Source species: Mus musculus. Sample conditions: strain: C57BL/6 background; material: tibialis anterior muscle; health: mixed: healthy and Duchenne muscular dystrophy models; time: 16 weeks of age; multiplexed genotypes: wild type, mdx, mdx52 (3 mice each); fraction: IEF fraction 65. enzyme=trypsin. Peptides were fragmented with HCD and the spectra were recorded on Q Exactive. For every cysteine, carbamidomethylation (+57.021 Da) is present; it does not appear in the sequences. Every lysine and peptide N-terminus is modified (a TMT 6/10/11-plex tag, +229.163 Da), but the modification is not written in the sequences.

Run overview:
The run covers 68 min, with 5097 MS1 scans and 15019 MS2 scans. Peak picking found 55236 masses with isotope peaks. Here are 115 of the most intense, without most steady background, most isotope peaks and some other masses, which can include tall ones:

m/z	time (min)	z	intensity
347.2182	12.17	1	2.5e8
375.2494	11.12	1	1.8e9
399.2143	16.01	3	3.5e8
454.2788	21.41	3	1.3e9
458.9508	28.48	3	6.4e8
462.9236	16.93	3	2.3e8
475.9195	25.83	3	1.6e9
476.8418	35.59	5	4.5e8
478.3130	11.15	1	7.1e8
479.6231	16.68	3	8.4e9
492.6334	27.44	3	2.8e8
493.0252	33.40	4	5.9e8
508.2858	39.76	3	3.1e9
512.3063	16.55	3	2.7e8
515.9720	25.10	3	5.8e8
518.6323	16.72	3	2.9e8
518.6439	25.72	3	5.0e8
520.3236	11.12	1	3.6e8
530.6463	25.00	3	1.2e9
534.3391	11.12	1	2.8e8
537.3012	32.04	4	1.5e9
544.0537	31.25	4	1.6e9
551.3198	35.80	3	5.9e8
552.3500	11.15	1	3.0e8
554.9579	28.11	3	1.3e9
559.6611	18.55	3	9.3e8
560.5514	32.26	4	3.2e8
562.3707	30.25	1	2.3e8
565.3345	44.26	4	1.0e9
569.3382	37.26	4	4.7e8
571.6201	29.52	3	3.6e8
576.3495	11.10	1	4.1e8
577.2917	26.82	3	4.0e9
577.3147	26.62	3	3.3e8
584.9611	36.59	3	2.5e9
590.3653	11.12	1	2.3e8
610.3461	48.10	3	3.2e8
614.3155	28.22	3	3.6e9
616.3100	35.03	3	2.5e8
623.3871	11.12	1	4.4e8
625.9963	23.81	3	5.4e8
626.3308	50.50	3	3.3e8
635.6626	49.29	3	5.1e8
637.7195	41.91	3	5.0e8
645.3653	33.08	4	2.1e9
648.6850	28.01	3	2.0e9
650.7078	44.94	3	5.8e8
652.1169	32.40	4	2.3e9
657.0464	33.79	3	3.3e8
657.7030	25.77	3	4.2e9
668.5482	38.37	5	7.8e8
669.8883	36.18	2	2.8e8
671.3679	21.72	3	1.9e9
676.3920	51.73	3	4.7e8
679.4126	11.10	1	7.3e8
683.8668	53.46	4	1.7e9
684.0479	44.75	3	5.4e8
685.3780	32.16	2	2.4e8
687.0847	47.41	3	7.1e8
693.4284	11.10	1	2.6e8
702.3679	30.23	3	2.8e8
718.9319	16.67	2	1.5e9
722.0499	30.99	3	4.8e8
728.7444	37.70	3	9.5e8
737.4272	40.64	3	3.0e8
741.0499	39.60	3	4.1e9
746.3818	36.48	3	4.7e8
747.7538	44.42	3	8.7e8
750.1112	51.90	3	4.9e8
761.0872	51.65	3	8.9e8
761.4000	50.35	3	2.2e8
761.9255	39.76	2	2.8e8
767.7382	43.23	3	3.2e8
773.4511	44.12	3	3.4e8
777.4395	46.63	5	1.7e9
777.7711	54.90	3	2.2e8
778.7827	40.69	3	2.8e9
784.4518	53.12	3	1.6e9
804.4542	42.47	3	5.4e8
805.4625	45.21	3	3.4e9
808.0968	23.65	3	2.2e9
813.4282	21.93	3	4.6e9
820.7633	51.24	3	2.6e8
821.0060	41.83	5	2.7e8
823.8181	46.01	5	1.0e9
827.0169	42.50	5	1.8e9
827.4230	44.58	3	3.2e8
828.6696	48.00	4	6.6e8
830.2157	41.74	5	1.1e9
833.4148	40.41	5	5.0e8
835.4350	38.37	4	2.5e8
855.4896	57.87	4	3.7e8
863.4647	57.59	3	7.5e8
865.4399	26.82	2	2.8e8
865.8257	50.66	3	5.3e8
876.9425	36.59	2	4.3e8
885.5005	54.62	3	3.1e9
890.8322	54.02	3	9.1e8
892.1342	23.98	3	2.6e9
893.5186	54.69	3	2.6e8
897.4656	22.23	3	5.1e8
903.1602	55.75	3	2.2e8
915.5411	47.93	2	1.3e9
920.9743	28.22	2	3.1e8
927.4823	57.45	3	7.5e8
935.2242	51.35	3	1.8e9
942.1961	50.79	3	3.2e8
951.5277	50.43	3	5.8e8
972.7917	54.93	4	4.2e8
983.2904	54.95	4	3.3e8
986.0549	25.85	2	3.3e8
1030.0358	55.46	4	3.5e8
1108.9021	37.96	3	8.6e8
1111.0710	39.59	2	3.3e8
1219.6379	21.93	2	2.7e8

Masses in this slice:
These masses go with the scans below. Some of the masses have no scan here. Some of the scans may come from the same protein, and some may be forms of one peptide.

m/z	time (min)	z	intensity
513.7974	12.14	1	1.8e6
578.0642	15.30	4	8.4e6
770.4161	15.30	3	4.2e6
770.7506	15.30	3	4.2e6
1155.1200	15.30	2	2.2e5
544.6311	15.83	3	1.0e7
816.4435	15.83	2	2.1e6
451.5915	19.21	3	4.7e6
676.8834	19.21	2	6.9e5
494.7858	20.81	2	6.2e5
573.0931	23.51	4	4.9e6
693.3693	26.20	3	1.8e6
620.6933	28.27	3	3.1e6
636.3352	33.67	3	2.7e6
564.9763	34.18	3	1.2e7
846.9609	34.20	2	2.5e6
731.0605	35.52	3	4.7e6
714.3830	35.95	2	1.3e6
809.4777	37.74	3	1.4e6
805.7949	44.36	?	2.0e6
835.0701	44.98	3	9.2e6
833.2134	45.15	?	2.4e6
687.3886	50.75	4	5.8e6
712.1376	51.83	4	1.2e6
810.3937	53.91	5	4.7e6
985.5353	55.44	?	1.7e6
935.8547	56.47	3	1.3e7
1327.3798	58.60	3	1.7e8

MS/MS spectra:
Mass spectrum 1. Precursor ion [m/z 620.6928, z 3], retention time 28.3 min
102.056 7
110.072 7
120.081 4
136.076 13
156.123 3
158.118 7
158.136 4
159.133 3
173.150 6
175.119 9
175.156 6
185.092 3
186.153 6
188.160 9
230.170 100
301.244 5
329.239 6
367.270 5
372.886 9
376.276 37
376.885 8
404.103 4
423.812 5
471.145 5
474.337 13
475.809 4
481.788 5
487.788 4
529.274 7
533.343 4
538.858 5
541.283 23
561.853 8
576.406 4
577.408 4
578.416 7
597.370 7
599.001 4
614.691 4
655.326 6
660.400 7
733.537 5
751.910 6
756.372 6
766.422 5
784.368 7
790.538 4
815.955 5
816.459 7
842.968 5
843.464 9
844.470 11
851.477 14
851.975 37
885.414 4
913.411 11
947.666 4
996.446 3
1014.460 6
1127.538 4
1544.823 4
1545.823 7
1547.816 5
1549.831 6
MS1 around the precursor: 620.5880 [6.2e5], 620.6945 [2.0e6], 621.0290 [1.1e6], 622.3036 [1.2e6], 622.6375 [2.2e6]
Labelled peaks:
y1 +K 376.28
y2 +K 733.54
y2²⁺ 367.27
y3²⁺ +I 423.81
y4 +T 947.67
y4²⁺ 474.34
y5²⁺ +E 538.86
y7²⁺ +NE 660.40
y9²⁺ +D(-18.01)D 766.42
b1 +V 329.24
b3 +D(-18.01)D 541.28
b4 +N 655.33
b5 +E 784.37
b6 +E 913.41
b7 +T 1014.46
b8 +I 1127.54
b7-H2O 996.45
a1 301.24
a5 756.37
a6 885.41
parent-H2O³⁺ 614.69
immonium E 102.06
whole tag 230.17
Sequences that fit:
1. VD(-18.01)DNEETIKK	about even
2. VDD(-18.01)NEETIKK	about even
Source protein: Adenylate kinase isoenzyme 1 (Ak1, Q9R0Y5)

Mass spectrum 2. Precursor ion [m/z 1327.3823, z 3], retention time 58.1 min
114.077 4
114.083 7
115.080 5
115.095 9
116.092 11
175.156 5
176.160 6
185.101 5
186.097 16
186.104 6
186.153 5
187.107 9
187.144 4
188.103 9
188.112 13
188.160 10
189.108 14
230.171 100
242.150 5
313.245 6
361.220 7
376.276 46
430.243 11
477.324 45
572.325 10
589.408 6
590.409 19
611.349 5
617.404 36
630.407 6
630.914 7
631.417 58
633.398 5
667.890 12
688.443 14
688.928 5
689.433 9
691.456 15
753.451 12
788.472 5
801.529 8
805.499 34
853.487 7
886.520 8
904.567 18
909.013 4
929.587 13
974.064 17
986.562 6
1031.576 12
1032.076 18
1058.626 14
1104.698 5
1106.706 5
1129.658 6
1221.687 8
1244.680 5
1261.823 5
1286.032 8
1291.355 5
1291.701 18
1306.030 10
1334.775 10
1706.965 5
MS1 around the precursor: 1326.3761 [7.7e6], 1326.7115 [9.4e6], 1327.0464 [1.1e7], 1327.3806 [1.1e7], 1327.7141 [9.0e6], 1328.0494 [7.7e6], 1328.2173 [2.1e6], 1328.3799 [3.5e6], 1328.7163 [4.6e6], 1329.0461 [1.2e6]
Labelled peaks: none made
Sequences that fit: no reliable match

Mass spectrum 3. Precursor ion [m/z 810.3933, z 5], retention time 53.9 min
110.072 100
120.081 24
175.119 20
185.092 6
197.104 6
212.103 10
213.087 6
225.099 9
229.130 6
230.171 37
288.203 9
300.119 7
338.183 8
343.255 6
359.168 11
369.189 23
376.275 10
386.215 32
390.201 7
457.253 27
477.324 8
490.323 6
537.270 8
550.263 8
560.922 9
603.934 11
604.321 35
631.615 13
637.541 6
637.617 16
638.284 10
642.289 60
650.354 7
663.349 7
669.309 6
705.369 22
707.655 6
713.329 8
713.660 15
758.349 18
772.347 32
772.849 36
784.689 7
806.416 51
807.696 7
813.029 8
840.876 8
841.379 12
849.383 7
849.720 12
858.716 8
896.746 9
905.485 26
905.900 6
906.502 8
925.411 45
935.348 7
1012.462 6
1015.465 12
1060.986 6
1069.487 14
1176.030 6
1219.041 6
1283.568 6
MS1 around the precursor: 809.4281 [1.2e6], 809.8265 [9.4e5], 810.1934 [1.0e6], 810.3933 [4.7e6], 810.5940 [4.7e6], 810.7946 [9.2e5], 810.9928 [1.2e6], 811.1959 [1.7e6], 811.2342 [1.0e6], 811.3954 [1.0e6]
Labelled peaks:
y1 +R 175.12
y3 +PN 386.22
y4 +A 457.25
y4²⁺ 229.13
y5 +F 604.32
y6 +T 705.37
y7 +T 806.42
y8 +V 905.49
b1 +C 390.20
b2 +F 537.27
b3 +I 650.35
b5 +CD 925.41
b8 +SRD 1283.57
b8²⁺ 642.29
b10²⁺ +PY 772.35
b11²⁺ +H 840.88
b11³⁺ 560.92
b12³⁺ +E 603.93
b13³⁺ +T 637.62
b15²⁺ +LN 1069.49
b15³⁺ 713.33
b18²⁺ +PDS 1219.04
b18³⁺ 813.03
b19³⁺ +H 858.72
y3-NH3 369.19
DP-CO internal 185.09
SH-CO internal 197.10
NP internal 212.10
DP internal 213.09
SH internal 225.10
PDS internal 300.12
SHL internal 338.18
DSR internal 359.17
PDSHL internal 550.26
PDSHLI internal 663.35
immonium H 110.07
immonium F 120.08
whole tag 230.17
b15³⁺ M+1 713.66
b10²⁺ M+1 772.85
b11²⁺ M+1 841.38
Sequences that fit:
1. CFICDSRDPYHETLNPDSHLIENVVTTFAPNR at M+1	highly likely
Source protein: Laminin subunit beta-1 (Lamb1, P02469)

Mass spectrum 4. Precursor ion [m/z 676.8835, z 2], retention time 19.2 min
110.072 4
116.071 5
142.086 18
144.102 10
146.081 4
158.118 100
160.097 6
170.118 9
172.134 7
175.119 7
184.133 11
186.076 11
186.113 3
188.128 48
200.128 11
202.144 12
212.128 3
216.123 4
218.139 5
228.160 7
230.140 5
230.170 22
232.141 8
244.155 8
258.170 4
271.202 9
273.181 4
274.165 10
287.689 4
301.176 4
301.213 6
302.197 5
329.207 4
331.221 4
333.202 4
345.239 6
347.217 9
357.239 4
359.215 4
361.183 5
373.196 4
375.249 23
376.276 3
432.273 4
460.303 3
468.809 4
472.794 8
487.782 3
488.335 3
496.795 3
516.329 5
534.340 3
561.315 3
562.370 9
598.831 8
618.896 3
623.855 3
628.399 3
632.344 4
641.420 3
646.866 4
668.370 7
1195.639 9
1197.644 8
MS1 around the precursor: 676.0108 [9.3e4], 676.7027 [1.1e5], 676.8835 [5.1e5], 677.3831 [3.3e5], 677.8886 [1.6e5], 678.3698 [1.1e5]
Labelled peaks:
y1 +R 175.12
y2 +G 232.14
y3 +E 361.18
b1 +E 359.22
b4²⁺ +FKE 496.80
b5²⁺ +E 561.32
a1 331.22
parent-NH3²⁺ 668.37
whole tag 230.17
Sequences that fit:
1. EFKEEGR	highly likely
Source protein: Coiled-coil domain-containing protein 93 (Ccdc93, Q7TQK5)

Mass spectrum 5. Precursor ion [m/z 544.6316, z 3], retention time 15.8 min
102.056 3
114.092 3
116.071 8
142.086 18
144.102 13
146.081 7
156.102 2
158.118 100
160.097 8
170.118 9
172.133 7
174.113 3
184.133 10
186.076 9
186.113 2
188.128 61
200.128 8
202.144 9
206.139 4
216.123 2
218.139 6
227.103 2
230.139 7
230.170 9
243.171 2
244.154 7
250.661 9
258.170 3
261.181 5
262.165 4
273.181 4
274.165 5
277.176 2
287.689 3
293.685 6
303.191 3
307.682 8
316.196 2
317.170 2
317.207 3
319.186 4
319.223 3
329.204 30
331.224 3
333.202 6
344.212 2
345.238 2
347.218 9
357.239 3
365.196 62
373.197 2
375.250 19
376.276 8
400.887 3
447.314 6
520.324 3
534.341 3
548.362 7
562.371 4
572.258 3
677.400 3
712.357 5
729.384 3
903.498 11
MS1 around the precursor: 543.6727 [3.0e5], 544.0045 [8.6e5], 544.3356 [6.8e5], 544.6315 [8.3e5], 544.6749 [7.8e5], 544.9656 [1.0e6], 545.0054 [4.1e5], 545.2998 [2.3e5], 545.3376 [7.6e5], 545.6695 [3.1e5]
Labelled peaks:
y1 +K 376.28
y2 +A 447.31
y3 +T 548.36
y4 +E 677.40
y6 +PE 903.50
b1 +N 344.21
b2²⁺ +R 250.66
b3²⁺ +N 307.68
b4 +D 729.38
b4²⁺ 365.20
b4-NH3 712.36
immonium E 102.06
whole tag 230.17
Sequences that fit:
1. NRNDPEETAK	almost certain
Source protein: Major vault protein (Mvp, Q9EQK5)

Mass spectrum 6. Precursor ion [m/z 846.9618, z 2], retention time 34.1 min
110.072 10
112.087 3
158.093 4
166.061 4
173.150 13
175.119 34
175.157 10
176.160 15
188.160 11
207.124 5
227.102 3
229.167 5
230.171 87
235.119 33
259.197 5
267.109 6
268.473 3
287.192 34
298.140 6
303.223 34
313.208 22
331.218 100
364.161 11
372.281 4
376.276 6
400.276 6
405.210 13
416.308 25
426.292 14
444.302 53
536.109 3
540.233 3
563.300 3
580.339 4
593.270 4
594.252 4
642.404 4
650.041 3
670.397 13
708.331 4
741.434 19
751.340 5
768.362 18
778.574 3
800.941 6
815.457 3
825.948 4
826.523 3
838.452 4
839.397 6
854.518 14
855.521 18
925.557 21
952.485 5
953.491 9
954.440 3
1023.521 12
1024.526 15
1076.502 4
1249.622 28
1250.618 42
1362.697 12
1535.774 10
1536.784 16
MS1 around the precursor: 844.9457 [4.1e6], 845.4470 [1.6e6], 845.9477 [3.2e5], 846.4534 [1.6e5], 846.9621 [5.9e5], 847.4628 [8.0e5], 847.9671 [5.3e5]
Labelled peaks:
y1 +R 175.12
y3 +TE 405.21
y6 +PHE 768.36
y7 +A 839.40
y8 +L 952.49
y9 +A 1023.52
y11 +PE 1249.62
y12 +L 1362.70
b1 +T 331.22
b2 +L 444.30
b4 +PE 670.40
b5 +A 741.43
b6 +L 854.52
b7 +A 925.56
b9²⁺ +PH 580.34
y1-NH3 158.09
y6-NH3 751.34
b2-H2O 426.29
a1 303.22
a2 416.31
a4 642.40
a6 826.52
parent-NH3²⁺ 838.45
PH-CO internal 207.12
PE internal 227.10
PH internal 235.12
HE internal 267.11
PEA internal 298.14
PHE internal 364.16
PHETE internal 594.25
immonium H 110.07
immonium R-NH3 112.09
whole tag 230.17
y9 M+1 1024.53
y11 M+1 1250.62
Sequences that fit:
1. TLPEALAPHETER	almost certain
Source protein: NAD-dependent protein deacylase sirtuin-5, mitochondrial (Sirt5, Q8K2C6)

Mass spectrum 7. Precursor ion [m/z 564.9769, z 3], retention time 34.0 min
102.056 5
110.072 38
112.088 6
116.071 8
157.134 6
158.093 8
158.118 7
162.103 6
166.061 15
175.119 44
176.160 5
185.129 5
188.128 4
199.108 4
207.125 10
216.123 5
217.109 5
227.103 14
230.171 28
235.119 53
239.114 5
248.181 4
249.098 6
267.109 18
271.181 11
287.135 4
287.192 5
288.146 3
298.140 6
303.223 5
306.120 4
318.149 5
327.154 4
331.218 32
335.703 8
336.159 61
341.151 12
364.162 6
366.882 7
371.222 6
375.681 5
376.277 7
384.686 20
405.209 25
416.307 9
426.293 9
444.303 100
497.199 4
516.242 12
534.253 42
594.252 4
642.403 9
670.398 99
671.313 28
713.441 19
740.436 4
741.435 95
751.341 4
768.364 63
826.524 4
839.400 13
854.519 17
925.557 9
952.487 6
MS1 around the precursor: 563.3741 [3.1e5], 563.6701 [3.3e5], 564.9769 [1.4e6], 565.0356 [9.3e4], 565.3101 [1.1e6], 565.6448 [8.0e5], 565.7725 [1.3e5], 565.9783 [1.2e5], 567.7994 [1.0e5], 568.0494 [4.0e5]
Same neutral mass as scan 6, in a different charge state and at about the same time. The peaks in common include that scan's b5, b6, b7, y1, y3, y6, y7 and y8.
Labelled peaks:
y1 +R 175.12
y3 +TE 405.21
y4 +E 534.25
y5 +H 671.31
y5²⁺ 336.16
y6 +P 768.36
y6²⁺ 384.69
y7 +A 839.40
y8 +L 952.49
b1 +T 331.22
b2 +L 444.30
b4 +PE 670.40
b5 +A 741.44
b6 +L 854.52
b7 +A 925.56
y1-NH3 158.09
y2-NH3 287.14
y4-H2O 516.24
y5-H2O²⁺ 327.15
y6-NH3 751.34
y6-H2O²⁺ 375.68
b2-H2O 426.29
a1 303.22
a2 416.31
a4 642.40
a5 713.44
a6 826.52
AL-CO internal 157.13
AL internal 185.13
PE-CO internal 199.11
PH-CO internal 207.13
PE internal 227.10
PH internal 235.12
HE-CO internal 239.11
HE-H2O internal 249.10
HE internal 267.11
PEA internal 298.14
PHE internal 364.16
HETE internal 497.20
PHETE internal 594.25
immonium E 102.06
immonium H 110.07
immonium R-NH3 112.09
whole tag 230.17
Sequences that fit:
1. TLPEALAPHETER	almost certain
Source protein: NAD-dependent protein deacylase sirtuin-5, mitochondrial (Sirt5, Q8K2C6)

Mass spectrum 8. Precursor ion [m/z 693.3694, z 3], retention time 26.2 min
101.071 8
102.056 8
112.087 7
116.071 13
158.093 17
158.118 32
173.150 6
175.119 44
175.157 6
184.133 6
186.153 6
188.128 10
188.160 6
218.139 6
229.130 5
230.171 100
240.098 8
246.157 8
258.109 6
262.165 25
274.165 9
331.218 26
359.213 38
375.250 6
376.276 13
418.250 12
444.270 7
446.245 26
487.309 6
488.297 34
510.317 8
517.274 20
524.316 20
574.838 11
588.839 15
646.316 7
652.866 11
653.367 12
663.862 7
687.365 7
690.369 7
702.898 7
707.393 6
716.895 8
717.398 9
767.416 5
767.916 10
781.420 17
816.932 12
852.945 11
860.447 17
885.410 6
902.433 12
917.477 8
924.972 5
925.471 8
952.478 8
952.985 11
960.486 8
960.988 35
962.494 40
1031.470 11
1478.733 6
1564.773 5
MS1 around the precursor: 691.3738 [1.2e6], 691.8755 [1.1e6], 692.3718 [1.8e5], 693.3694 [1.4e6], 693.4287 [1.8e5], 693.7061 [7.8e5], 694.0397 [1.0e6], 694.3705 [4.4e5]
Labelled peaks:
y1 +R 175.12
y2 +A 246.16
y4 +E(+14.02)Q 517.27
y5 +E 646.32
y7 +QQ 902.43
y8 +E 1031.47
y11²⁺ +PFK 816.93
y12²⁺ +S 860.45
b1 +E 359.21
b2 +S 446.25
b4 +PF 690.37
b5²⁺ +K 524.32
b6²⁺ +E 588.84
b7²⁺ +Q 652.87
b8²⁺ +Q 716.90
b9²⁺ +E 781.42
b10²⁺ +E(+14.02) 852.95
y1-NH3 158.09
y2-NH3 229.13
y7-NH3 885.41
a1 331.22
a2 418.25
parent-H2O³⁺ 687.37
EQ-H2O internal 240.10
EQ internal 258.11
KE internal 487.31
immonium Q 101.07
immonium E 102.06
immonium R-NH3 112.09
whole tag 230.17
b7²⁺ M+1 653.37
b8²⁺ M+1 717.40
Sequences that fit:
1. ESPFKEQQEE(+14.02)QAR	highly likely
Source protein: Laminin subunit beta-1 (Lamb1, P02469)

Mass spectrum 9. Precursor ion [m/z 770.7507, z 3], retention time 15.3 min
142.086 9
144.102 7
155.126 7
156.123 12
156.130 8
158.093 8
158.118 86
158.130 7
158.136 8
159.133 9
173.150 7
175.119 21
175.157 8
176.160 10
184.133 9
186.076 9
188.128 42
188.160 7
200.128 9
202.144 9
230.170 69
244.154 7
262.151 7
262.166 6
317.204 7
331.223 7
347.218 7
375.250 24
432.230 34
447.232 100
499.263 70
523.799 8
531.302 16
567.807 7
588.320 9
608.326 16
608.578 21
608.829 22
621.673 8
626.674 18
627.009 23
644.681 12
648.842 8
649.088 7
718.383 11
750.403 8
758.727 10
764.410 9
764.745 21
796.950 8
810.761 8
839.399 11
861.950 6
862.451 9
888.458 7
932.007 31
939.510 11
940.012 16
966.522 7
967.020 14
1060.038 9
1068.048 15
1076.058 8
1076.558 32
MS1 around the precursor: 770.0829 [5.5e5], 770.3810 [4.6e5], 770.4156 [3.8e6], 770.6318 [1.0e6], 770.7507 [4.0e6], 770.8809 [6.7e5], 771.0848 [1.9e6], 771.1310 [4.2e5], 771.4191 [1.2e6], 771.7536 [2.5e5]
Labelled peaks:
y1 +R 175.12
y2 +S 262.15
y4 +AN 447.23
y8²⁺ 567.81
y12²⁺ 939.51
y12³⁺ 626.67
b1 +S 317.20
b2 +D 432.23
b5²⁺ +KQE 523.80
b6²⁺ +E 588.32
b10²⁺ 932.01
y1-NH3 158.09
parent-H2O³⁺ 764.41
parent-NH3³⁺ 764.75
whole tag 230.17
y12³⁺ M+1 627.01
y12²⁺ M+1 940.01
Sequences that fit:
1. SDKQEEQSKDANSR at M+1	almost certain
Source protein: Supervillin (Svil, Q8K4L3)

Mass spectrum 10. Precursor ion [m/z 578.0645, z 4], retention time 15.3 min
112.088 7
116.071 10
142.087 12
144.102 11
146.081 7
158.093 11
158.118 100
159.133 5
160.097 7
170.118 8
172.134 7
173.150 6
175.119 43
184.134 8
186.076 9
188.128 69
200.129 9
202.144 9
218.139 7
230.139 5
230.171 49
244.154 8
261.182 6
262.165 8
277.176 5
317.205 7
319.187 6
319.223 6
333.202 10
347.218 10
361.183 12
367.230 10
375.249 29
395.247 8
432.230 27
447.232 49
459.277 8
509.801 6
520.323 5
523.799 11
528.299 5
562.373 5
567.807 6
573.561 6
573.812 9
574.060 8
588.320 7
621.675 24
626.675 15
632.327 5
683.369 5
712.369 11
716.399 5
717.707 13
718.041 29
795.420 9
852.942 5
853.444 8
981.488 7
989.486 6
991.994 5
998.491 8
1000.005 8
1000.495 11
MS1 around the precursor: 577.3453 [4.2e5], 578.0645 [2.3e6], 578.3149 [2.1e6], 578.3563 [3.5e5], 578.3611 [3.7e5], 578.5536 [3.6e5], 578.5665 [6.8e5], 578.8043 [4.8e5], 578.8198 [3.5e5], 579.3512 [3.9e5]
Labelled peaks:
y1 +R 175.12
y4 +ANS 447.23
y8²⁺ 567.81
y9²⁺ +E 632.33
y12³⁺ +KQE 626.68
b1 +S 317.21
b2 +D 432.23
b3²⁺ +K 395.25
b4²⁺ +Q 459.28
b5²⁺ +E 523.80
b6²⁺ +E 588.32
b10³⁺ 621.68
b12³⁺ +AN 683.37
y1-NH3 158.09
parent-H2O⁴⁺ 573.56
parent-NH3⁴⁺ 573.81
immonium R-NH3 112.09
whole tag 230.17
parent-NH3⁴⁺ M+1 574.06
Sequences that fit:
1. SDKQEEQSKDANSR	almost certain
Source protein: Supervillin (Svil, Q8K4L3)

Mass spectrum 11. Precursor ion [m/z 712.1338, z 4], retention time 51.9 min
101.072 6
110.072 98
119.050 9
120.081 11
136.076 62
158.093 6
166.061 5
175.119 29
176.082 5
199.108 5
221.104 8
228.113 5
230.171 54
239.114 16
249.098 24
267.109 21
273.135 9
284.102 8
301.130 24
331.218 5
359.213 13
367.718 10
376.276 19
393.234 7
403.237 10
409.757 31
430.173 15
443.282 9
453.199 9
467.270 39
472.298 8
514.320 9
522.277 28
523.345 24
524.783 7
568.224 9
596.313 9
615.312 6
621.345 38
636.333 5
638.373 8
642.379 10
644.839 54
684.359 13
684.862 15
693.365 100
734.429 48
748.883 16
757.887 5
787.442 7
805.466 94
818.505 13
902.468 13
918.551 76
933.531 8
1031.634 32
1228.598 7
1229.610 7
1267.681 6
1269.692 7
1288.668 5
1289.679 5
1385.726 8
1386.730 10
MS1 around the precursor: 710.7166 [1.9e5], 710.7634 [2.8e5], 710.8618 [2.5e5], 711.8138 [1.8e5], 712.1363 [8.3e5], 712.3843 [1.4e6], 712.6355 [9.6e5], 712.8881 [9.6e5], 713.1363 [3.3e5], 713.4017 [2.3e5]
Labelled peaks:
y1 +R 175.12
y5 818.51
y5²⁺ 409.76
y6 +D 933.53
y6²⁺ 467.27
y7²⁺ +D 524.78
y8²⁺ +E(+14.02) 596.31
y9 +P 1288.67
y9²⁺ 644.84
y10 +P 1385.73
y10²⁺ 693.37
y11²⁺ +E 757.89
b1 +Y 393.23
b2 +E 522.28
b3 +V 621.35
b4 +L 734.43
b5 +A 805.47
b6 +L 918.55
b7 +L 1031.63
y1-NH3 158.09
y10-H2O²⁺ 684.36
y11-H2O²⁺ 748.88
HE-CO internal 239.11
HE-H2O internal 249.10
HE internal 267.11
YH-CO internal 273.14
YH internal 301.13
YHE internal 430.17
PPE(+14.02)D internal 453.20
PPE(+14.02)DD internal 568.22
immonium Q 101.07
immonium H 110.07
immonium Y 136.08
whole tag 230.17
y10-H2O²⁺ M+1 684.86
y9 M+1 1289.68
y10 M+1 1386.73
Sequences that fit:
1. YEVLALLYHEPPE(+14.02)DDKASQR	highly likely
Source protein: Calsequestrin-1 (Casq1, O09165)

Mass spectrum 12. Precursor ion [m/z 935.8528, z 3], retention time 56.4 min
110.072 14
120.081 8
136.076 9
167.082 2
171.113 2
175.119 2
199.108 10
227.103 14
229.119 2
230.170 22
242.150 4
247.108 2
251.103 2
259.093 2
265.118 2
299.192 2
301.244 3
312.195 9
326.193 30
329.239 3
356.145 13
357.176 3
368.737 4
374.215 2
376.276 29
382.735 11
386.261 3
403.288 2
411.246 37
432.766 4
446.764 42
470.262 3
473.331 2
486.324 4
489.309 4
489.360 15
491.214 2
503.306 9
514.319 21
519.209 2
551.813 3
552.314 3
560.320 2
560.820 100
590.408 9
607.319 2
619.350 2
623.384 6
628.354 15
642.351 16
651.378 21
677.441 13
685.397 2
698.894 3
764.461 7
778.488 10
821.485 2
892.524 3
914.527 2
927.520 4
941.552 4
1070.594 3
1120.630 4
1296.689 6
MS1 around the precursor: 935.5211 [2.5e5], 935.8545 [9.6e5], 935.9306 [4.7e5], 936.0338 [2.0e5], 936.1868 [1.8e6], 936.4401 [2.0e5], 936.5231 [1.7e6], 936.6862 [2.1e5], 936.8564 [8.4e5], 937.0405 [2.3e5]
Labelled peaks:
y1 +K 376.28
y2 +L 489.36
y3 +T 590.41
y4 +S 677.44
y5 +T 778.49
y6 +Y 941.55
y7 +E 1070.59
y9 +PE 1296.69
b1 +V 329.24
b2 +G 386.26
b3 +Q 514.32
b4 +H 651.38
b4²⁺ 326.19
b5 +L 764.46
b5²⁺ 382.74
b6 +G 821.49
b6²⁺ 411.25
b7 +A 892.52
b7²⁺ 446.76
b8²⁺ +L 503.31
b9 +D 1120.63
b9²⁺ 560.82
b10²⁺ +Y 642.35
b11²⁺ +L 698.89
b9-H2O²⁺ 551.81
a1 301.24
a3 486.32
a4 623.38
LG internal 171.11
PE-CO internal 199.11
PE internal 227.10
LD internal 229.12
LGA internal 242.15
YT-H2O internal 247.11
EE internal 259.09
YT internal 265.12
PEE internal 356.15
GALD internal 357.18
PEEY internal 519.21
immonium H 110.07
immonium Y 136.08
whole tag 230.17
b9-H2O²⁺ M+1 552.31
Sequences that fit:
1. VGQHLGALDYLLPEEYTSTLK	almost certain
Source protein: AarF domain-containing protein kinase 1 (Adck1, Q9D0L4)

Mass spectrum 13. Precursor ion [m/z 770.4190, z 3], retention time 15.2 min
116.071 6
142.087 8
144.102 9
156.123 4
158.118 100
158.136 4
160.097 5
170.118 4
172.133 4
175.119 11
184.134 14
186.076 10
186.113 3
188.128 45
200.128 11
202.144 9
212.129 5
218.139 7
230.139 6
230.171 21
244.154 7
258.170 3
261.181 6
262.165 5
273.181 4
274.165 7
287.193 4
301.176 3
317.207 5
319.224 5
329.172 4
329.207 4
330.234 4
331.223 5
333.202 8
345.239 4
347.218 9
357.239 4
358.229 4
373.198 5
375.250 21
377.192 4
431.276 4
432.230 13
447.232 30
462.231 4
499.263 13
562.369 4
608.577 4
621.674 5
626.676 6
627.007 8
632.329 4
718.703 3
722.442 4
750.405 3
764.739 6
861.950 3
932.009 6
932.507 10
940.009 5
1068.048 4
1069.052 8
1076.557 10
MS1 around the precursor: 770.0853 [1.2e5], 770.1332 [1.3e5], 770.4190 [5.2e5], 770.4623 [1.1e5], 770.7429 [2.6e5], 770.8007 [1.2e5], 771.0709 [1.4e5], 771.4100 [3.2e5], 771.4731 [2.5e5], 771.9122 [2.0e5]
The same neutral mass as scan 10, at another charge and at about the same time. Shared peaks include that scan's b2, y1, y4, y9²⁺ and y12³⁺.
Labelled peaks:
y1 +R 175.12
y4 +ANS 447.23
y9²⁺ 632.33
y12³⁺ +KQE 626.68
b2 +SD 432.23
b10²⁺ 932.01
parent-NH3³⁺ 764.74
whole tag 230.17
y12³⁺ M+1 627.01
b10²⁺ M+1 932.51
Sequences that fit:
1. SDKQEEQSKDANSR	highly likely
Source protein: Supervillin (Svil, Q8K4L3)

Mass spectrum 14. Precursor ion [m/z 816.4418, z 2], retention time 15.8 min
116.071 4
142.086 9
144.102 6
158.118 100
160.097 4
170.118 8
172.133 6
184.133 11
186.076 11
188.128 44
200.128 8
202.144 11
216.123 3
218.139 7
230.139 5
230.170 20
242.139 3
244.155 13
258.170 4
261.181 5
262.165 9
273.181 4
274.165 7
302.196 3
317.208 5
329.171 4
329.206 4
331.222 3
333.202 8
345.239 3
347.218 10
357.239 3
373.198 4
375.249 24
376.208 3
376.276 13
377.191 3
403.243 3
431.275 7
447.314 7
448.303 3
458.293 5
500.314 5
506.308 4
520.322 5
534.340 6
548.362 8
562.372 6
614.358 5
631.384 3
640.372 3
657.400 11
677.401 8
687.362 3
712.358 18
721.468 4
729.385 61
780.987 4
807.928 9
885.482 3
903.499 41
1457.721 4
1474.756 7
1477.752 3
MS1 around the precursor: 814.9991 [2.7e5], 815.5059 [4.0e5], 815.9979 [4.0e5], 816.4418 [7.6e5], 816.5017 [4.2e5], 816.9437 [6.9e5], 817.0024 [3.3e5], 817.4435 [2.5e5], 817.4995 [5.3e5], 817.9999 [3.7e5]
The same neutral mass as scan 5, in a different charge state and at about the same time. Shared peaks include that scan's b4, y1, y2, y3, y4 and y6.
Labelled peaks:
y1 +K 376.28
y2 +A 447.31
y3 +T 548.36
y4 +E 677.40
y6 +PE 903.50
b2 +NR 500.31
b3 +N 614.36
b4 +D 729.39
y6-H2O 885.48
b4-NH3 712.36
parent-NH3²⁺ 807.93
whole tag 230.17
Sequences that fit:
1. NRNDPEETAK	almost certain
Source protein: Major vault protein (Mvp, Q9EQK5)

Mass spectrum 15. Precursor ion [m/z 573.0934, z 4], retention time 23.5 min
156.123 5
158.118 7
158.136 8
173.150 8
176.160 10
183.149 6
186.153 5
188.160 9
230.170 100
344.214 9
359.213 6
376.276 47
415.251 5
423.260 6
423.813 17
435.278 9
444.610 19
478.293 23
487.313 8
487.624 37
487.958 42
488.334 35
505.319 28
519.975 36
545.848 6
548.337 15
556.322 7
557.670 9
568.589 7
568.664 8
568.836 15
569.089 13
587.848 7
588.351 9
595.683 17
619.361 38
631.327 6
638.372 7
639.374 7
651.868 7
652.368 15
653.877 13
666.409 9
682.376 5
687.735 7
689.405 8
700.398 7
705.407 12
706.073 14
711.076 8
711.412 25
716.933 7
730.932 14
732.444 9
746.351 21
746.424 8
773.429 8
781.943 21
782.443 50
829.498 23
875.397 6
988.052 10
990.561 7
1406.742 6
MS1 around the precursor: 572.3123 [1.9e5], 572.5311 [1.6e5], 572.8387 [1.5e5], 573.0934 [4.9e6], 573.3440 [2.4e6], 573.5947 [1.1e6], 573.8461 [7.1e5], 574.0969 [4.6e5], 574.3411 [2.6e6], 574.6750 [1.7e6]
Labelled peaks:
y1 +K 376.28
y2 +E 505.32
y3 +N 619.36
y4 +L 732.44
y5 +P 829.50
y5²⁺ 415.25
b1 +E 359.21
b3²⁺ +KE 423.26
b5²⁺ +KE 666.41
b5³⁺ 444.61
b6²⁺ +E 730.93
b6³⁺ 487.62
b7³⁺ +P 519.98
b8³⁺ +L 557.67
b9³⁺ +N 595.68
parent-H2O⁴⁺ 568.59
parent-NH3⁴⁺ 568.84
whole tag 230.17
b6³⁺ M+1 487.96
parent-NH3⁴⁺ M+1 569.09
Sequences that fit:
1. EKEKEEPLNEK	almost certain
Source protein: Mitochondrial inner membrane m-AAA protease component AFG3L2 (Afg3l2, Q8JZQ2)

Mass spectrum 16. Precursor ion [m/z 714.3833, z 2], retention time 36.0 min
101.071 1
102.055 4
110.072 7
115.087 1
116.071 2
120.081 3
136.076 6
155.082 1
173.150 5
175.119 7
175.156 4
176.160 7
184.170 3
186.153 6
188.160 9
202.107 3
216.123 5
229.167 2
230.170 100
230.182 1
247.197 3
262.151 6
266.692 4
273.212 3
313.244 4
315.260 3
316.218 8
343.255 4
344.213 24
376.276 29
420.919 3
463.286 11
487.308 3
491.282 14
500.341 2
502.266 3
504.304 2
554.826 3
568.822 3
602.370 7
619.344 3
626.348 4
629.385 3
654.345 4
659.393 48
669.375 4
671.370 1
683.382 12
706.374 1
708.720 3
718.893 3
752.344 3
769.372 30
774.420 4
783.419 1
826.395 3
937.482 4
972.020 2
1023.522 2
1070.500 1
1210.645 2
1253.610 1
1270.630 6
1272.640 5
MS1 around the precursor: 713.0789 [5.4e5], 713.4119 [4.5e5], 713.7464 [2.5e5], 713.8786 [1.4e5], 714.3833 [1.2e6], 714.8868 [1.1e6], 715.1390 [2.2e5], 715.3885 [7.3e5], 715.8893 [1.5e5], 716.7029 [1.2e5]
Labelled peaks:
y1 +K 376.28
y3 +PE 602.37
y4 +G 659.39
y5 +D 774.42
y6 +Y 937.48
b1 +N 344.21
b2 +F 491.28
b3 +Y 654.35
b4 +D 769.37
b5 +G 826.40
y2-H2O 487.31
b4-NH3 752.34
a1 316.22
a2 463.29
a3 626.35
GP internal 155.08
immonium E 102.06
immonium F 120.08
immonium Y 136.08
whole tag 230.17
Sequences that fit:
1. NFYDGPEK	almost certain
Source protein: NADH dehydrogenase [ubiquinone] 1 beta subcomplex subunit 5, mitochondrial (Ndufb5, Q9CQH3)

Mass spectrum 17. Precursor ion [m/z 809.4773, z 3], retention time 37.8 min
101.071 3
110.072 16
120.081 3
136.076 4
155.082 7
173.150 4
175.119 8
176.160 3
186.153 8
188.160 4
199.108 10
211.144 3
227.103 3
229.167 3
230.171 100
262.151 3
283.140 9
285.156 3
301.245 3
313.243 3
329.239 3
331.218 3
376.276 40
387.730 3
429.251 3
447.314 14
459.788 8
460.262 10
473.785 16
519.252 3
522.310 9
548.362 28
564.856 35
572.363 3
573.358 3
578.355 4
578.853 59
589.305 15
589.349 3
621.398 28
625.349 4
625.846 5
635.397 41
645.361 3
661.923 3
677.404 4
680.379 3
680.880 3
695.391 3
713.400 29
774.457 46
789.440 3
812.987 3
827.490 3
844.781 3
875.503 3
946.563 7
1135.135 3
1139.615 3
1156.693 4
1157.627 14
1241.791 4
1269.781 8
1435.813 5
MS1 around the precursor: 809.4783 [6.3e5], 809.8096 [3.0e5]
Labelled peaks:
y1 +K 376.28
y2 +A 447.31
y3 +T 548.36
y4 +E 677.40
y5 +P 774.46
y5²⁺ 387.73
y6 +T 875.50
b1 +T 331.22
b2 +E 460.26
b3 +E 589.31
b4 +K 946.56
b4²⁺ 473.79
b5²⁺ +P 522.31
b6 +L 1156.69
b6²⁺ 578.85
b7 +L 1269.78
b7²⁺ 635.40
y6-H2O²⁺ 429.25
a7 1241.79
PG internal 155.08
TP internal 199.11
PL internal 211.14
PE internal 227.10
PGQ internal 283.14
EEKP internal 713.40
immonium Q 101.07
whole tag 230.17
Sequences that fit:
1. TEEKPLLPGQTPETAK	almost certain
Source protein: Protein NDRG2 (Ndrg2, Q9QYG0)

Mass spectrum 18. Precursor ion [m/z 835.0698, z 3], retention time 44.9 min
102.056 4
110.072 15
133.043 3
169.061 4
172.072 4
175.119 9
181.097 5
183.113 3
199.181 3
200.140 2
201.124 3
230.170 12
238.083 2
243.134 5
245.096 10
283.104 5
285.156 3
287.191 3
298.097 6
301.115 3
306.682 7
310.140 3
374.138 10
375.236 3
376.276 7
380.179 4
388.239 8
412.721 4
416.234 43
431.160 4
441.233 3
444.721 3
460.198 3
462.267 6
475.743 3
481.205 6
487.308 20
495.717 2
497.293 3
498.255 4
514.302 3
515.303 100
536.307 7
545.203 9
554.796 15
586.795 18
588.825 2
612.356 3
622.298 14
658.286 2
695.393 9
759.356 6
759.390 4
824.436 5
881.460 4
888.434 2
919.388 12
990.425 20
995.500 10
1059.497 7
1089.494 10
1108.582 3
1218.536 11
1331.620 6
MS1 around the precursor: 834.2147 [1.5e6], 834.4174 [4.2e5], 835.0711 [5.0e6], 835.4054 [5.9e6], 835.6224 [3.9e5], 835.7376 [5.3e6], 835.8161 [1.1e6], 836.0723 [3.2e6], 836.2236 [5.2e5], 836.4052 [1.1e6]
Labelled peaks:
y1 +R 175.12
y3 +SL 375.24
y4 +S 462.27
y5 +C 622.30
y6 +H 759.36
y6²⁺ 380.18
y7 +C 919.39
y7²⁺ 460.20
y8 +A 990.43
y8²⁺ 495.72
y9 +V 1089.49
y10 +E 1218.54
y11 +L 1331.62
b1 +G 287.19
b2 +E 416.23
b3 +V 515.30
b4 +P 612.36
b5 +M(+15.99) 759.39
b6 +E 888.43
b8 +GN 1059.50
b3-H2O 497.29
b5-CH4SO 695.39
b6-CH4SO 824.44
b7-CH4SO 881.46
b8-CH4SO 995.50
b9-CH4SO 1108.58
a2 388.24
a3 487.31
GN internal 172.07
SL-H2O internal 183.11
SL internal 201.12
LE internal 243.13
PM(+15.99) internal 245.10
EGN-H2O internal 283.10
GNL internal 285.16
CH internal 298.10
EGN internal 301.12
PM(+15.99)E internal 374.14
PM(+15.99)EG internal 431.16
PM(+15.99)EGN internal 545.20
PM(+15.99)EGNL internal 658.29
immonium E 102.06
immonium H 110.07
immonium C(cam) 133.04
whole tag 230.17
Sequences that fit:
1. GEVPM(+15.99)EGNLLEVACHCSSLR	almost certain
Source protein: Supervillin (Svil, Q8K4L3)

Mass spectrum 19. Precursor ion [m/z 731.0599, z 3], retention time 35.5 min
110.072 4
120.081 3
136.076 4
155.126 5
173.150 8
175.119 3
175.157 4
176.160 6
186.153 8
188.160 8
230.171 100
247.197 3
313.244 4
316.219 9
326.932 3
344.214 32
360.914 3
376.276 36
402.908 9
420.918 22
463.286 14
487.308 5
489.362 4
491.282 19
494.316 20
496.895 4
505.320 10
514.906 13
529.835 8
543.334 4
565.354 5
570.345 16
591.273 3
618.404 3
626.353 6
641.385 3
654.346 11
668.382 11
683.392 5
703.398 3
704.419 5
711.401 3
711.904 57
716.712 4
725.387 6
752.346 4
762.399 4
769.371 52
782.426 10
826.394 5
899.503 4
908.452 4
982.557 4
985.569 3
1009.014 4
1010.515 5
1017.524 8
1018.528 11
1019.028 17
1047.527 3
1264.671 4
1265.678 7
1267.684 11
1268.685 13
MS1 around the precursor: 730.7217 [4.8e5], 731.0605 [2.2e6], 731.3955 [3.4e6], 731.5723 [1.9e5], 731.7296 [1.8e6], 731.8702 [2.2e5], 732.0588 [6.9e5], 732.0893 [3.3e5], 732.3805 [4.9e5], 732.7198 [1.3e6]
Compared with scan 16, this peptide measures about 763.41 Da heavier. Shared peaks include scan 16's b1, b2, b3, b4, b5 and y1.
Labelled peaks:
y1 +K 376.28
y2 +E 505.32
y3 +Y 668.38
y4 +N 782.43
y5²⁺ +K 570.35
y7²⁺ +PE 683.39
y8²⁺ +G 711.90
b1 +N 344.21
b2 +F 491.28
b3 +Y 654.35
b4 +D 769.37
b5 +G 826.39
b9²⁺ 762.40
b11²⁺ +YE 908.45
y2-H2O 487.31
b4-NH3 752.35
a1 316.22
a2 463.29
a3 626.35
parent-NH3³⁺ 725.39
GPEK internal 641.39
immonium F 120.08
immonium Y 136.08
whole tag 230.17
Sequences that fit:
1. NFYDGPEKNYEK	almost certain
Source protein: NADH dehydrogenase [ubiquinone] 1 beta subcomplex subunit 5, mitochondrial (Ndufb5, Q9CQH3)

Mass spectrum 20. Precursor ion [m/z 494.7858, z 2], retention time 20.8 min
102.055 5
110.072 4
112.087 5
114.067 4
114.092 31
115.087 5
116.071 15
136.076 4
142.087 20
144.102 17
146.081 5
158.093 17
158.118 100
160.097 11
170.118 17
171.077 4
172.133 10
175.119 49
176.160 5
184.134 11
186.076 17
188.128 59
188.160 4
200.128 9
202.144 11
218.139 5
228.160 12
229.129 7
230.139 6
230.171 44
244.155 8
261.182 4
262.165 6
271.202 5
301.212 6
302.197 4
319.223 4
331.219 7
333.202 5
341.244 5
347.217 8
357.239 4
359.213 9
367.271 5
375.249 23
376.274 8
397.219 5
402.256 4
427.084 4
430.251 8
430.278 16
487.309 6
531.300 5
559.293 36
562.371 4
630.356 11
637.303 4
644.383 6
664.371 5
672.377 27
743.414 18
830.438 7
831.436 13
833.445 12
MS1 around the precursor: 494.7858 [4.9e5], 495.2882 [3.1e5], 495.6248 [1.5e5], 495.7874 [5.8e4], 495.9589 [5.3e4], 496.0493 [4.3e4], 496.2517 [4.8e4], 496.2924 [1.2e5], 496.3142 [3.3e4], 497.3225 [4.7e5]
Labelled peaks:
y1 +R 175.12
y4 +LAA 430.28
y6 +AE 630.36
b1 +E 359.21
b2 +A 430.25
b3 +E 559.29
b4 +L 672.38
b5 +A 743.41
y1-NH3 158.09
y2-NH3 229.13
a1 331.22
a2 402.26
a3 531.30
a4 644.38
immonium E 102.06
immonium R-NH3 112.09
whole tag 230.17
Sequences that fit:
1. EAELAAR	highly likely
Source protein: Protein NDRG2 (Ndrg2, Q9QYG0)

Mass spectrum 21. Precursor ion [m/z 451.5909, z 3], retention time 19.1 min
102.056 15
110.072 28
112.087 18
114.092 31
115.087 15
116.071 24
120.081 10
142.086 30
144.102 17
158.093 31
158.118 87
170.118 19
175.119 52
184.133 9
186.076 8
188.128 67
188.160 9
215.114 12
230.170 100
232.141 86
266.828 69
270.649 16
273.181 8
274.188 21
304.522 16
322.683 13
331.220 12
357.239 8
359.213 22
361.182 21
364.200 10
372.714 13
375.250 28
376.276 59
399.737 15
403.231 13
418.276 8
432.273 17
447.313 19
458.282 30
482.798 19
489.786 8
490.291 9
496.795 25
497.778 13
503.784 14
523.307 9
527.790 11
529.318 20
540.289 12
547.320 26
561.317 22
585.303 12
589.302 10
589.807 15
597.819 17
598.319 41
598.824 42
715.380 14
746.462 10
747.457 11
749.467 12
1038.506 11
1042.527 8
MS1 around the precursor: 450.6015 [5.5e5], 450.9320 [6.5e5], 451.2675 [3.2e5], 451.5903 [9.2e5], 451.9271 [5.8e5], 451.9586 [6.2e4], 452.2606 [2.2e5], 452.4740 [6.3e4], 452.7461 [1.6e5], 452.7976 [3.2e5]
Same neutral mass as scan 4, in a different charge state and at about the same time. Shared peaks include that scan's b1, b4²⁺, b5²⁺, y1, y2 and y3.
Labelled peaks:
y1 +R 175.12
y2 +G 232.14
y3 +E 361.18
y6²⁺ +FKE 497.78
b1 +E 359.21
b3²⁺ +FK 432.27
b4²⁺ +E 496.80
b5²⁺ +E 561.32
y1-NH3 158.09
y2-NH3 215.11
a1 331.22
immonium E 102.06
immonium R-NH3 112.09
immonium F 120.08
whole tag 230.17
Sequences that fit:
1. EFKEEGR	highly likely
Source protein: Coiled-coil domain-containing protein 93 (Ccdc93, Q7TQK5)

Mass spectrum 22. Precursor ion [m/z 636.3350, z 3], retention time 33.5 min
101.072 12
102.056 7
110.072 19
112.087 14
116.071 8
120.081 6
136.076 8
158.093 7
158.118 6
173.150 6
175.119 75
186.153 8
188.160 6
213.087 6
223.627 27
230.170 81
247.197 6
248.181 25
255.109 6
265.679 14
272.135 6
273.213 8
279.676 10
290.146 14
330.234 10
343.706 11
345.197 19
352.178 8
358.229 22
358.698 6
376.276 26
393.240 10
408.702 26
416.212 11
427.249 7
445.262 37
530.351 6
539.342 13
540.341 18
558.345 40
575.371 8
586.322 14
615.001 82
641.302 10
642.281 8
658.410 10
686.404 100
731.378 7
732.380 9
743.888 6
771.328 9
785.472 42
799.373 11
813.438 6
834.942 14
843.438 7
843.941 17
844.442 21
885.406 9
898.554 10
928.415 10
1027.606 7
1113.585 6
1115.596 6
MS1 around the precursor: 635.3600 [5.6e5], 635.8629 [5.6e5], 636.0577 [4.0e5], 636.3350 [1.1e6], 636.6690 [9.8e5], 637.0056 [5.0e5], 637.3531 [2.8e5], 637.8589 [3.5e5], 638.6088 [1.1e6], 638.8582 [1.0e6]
Labelled peaks:
y1 +R 175.12
y2 +D 290.15
y3²⁺ +R 223.63
b1 +Q 358.23
b2 +S 445.26
b3 +L 558.35
b4 +Q 686.40
b5 +V 785.47
b6 +I 898.55
b7 +E 1027.61
y1-NH3 158.09
y2-H2O 272.14
b2-H2O 427.25
a1 330.23
a3 530.35
a4 658.41
parent-CH4SO³⁺ 615.00
immonium Q 101.07
immonium E 102.06
immonium R-NH3 112.09
whole tag 230.17
Sequences that fit:
1. QSLQVIESAM(+15.99)ERDR	almost certain
Source protein: ATP-dependent Clp protease proteolytic subunit, mitochondrial (Clpp, O88696)

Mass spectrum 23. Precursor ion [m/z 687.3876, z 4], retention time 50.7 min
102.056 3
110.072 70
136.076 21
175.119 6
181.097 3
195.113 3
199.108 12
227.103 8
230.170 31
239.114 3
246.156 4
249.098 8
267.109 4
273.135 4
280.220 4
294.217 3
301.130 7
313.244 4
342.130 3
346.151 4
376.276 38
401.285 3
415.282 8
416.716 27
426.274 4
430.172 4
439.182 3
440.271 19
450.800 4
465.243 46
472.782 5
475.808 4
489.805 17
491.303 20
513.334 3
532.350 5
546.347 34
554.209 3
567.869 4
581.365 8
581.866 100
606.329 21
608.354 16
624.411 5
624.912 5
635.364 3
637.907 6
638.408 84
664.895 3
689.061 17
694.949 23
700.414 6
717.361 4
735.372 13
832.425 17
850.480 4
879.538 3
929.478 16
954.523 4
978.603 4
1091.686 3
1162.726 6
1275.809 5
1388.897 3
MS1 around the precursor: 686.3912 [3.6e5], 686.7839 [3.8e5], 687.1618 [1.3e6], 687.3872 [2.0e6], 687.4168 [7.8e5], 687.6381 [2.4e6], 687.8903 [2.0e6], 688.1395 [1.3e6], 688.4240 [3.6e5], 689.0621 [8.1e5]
Labelled peaks:
y1 +K 376.28
y2 +D 491.30
y2²⁺ 246.16
y3 +D 606.33
y4 +E 735.37
y5 +P 832.43
y5²⁺ 416.72
y6 +P 929.48
y6²⁺ 465.24
b1²⁺ +K 294.22
b3 +YE 879.54
b3²⁺ 440.27
b4 +V 978.60
b4²⁺ 489.81
b5 +L 1091.69
b5²⁺ 546.35
b6 +A 1162.73
b6²⁺ 581.87
b7 +L 1275.81
b7²⁺ 638.41
b8 +L 1388.90
b8²⁺ 694.95
y4-H2O 717.36
PP internal 195.11
EP-CO internal 199.11
EP internal 227.10
HE-CO internal 239.11
HE-H2O internal 249.10
HE internal 267.11
YH-CO internal 273.14
YH internal 301.13
PED internal 342.13
YHE internal 430.17
PPED internal 439.18
PPEDD internal 554.21
immonium E 102.06
immonium H 110.07
immonium Y 136.08
whole tag 230.17
Sequences that fit:
1. KYEVLALLYHEPPEDDK	almost certain
Source protein: Calsequestrin-1 (Casq1, O09165)

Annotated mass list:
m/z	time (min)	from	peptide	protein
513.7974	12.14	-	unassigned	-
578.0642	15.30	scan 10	SDKQEEQSKDANSR	Svil
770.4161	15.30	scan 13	SDKQEEQSKDANSR	Svil
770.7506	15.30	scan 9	SDKQEEQSKDANSR at M+1	Svil
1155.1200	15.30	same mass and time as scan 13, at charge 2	SDKQEEQSKDANSR	Svil
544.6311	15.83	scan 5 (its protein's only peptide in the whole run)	NRNDPEETAK	Mvp (rests on one peptide)
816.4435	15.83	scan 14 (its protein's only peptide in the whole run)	NRNDPEETAK	Mvp (rests on one peptide)
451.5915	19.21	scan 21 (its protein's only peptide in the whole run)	EFKEEGR	Ccdc93 (rests on one peptide)
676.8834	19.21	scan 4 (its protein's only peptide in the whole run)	EFKEEGR	Ccdc93 (rests on one peptide)
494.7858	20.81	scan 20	EAELAAR	Ndrg2
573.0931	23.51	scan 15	EKEKEEPLNEK	Afg3l2
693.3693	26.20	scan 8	ESPFKEQQEE(+14.02)QAR	Lamb1
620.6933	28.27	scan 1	VD(-18.01)DNEETIKK (site uncertain)	Ak1
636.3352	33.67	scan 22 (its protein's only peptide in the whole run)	QSLQVIESAM(+15.99)ERDR	Clpp (rests on one peptide)
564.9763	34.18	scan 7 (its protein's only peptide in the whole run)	TLPEALAPHETER	Sirt5 (rests on one peptide)
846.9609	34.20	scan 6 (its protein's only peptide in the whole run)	TLPEALAPHETER	Sirt5 (rests on one peptide)
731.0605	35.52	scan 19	NFYDGPEKNYEK	Ndufb5
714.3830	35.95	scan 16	NFYDGPEK	Ndufb5
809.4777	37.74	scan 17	TEEKPLLPGQTPETAK	Ndrg2
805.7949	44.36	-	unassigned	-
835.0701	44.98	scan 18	GEVPM(+15.99)EGNLLEVACHCSSLR	Svil
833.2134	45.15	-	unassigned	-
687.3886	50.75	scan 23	KYEVLALLYHEPPEDDK	Casq1
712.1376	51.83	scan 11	YEVLALLYHEPPE(+14.02)DDKASQR	Casq1
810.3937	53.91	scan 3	CFICDSRDPYHETLNPDSHLIENVVTTFAPNR at M+1	Lamb1
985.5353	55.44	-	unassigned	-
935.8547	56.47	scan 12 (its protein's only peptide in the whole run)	VGQHLGALDYLLPEEYTSTLK	Adck1 (rests on one peptide)
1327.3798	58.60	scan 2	unassigned	-

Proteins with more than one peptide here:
- Scans 3 and 8: 2 peptides of Laminin subunit beta-1 (Lamb1, P02469). These scans cover residues 76-107 and 1364-1376 of its 1786 residues.
- Scans 9, 10, 13 and 18: 2 peptides of Supervillin (Svil, Q8K4L3). These scans cover residues 147-160 and 1844-1863 of its 2170 residues.
- Scans 11 and 23: 2 peptides of Calsequestrin-1 (Casq1, O09165). These scans cover residues 63-83 of its 405 residues.
- Scans 16 and 19: 2 peptides of NADH dehydrogenase [ubiquinone] 1 beta subcomplex subunit 5, mitochondrial (Ndufb5, Q9CQH3). These scans cover residues 124-135 of its 189 residues.
- Scans 17 and 20: 2 peptides of Protein NDRG2 (Ndrg2, Q9QYG0). These scans cover residues 10-32 of its 371 residues.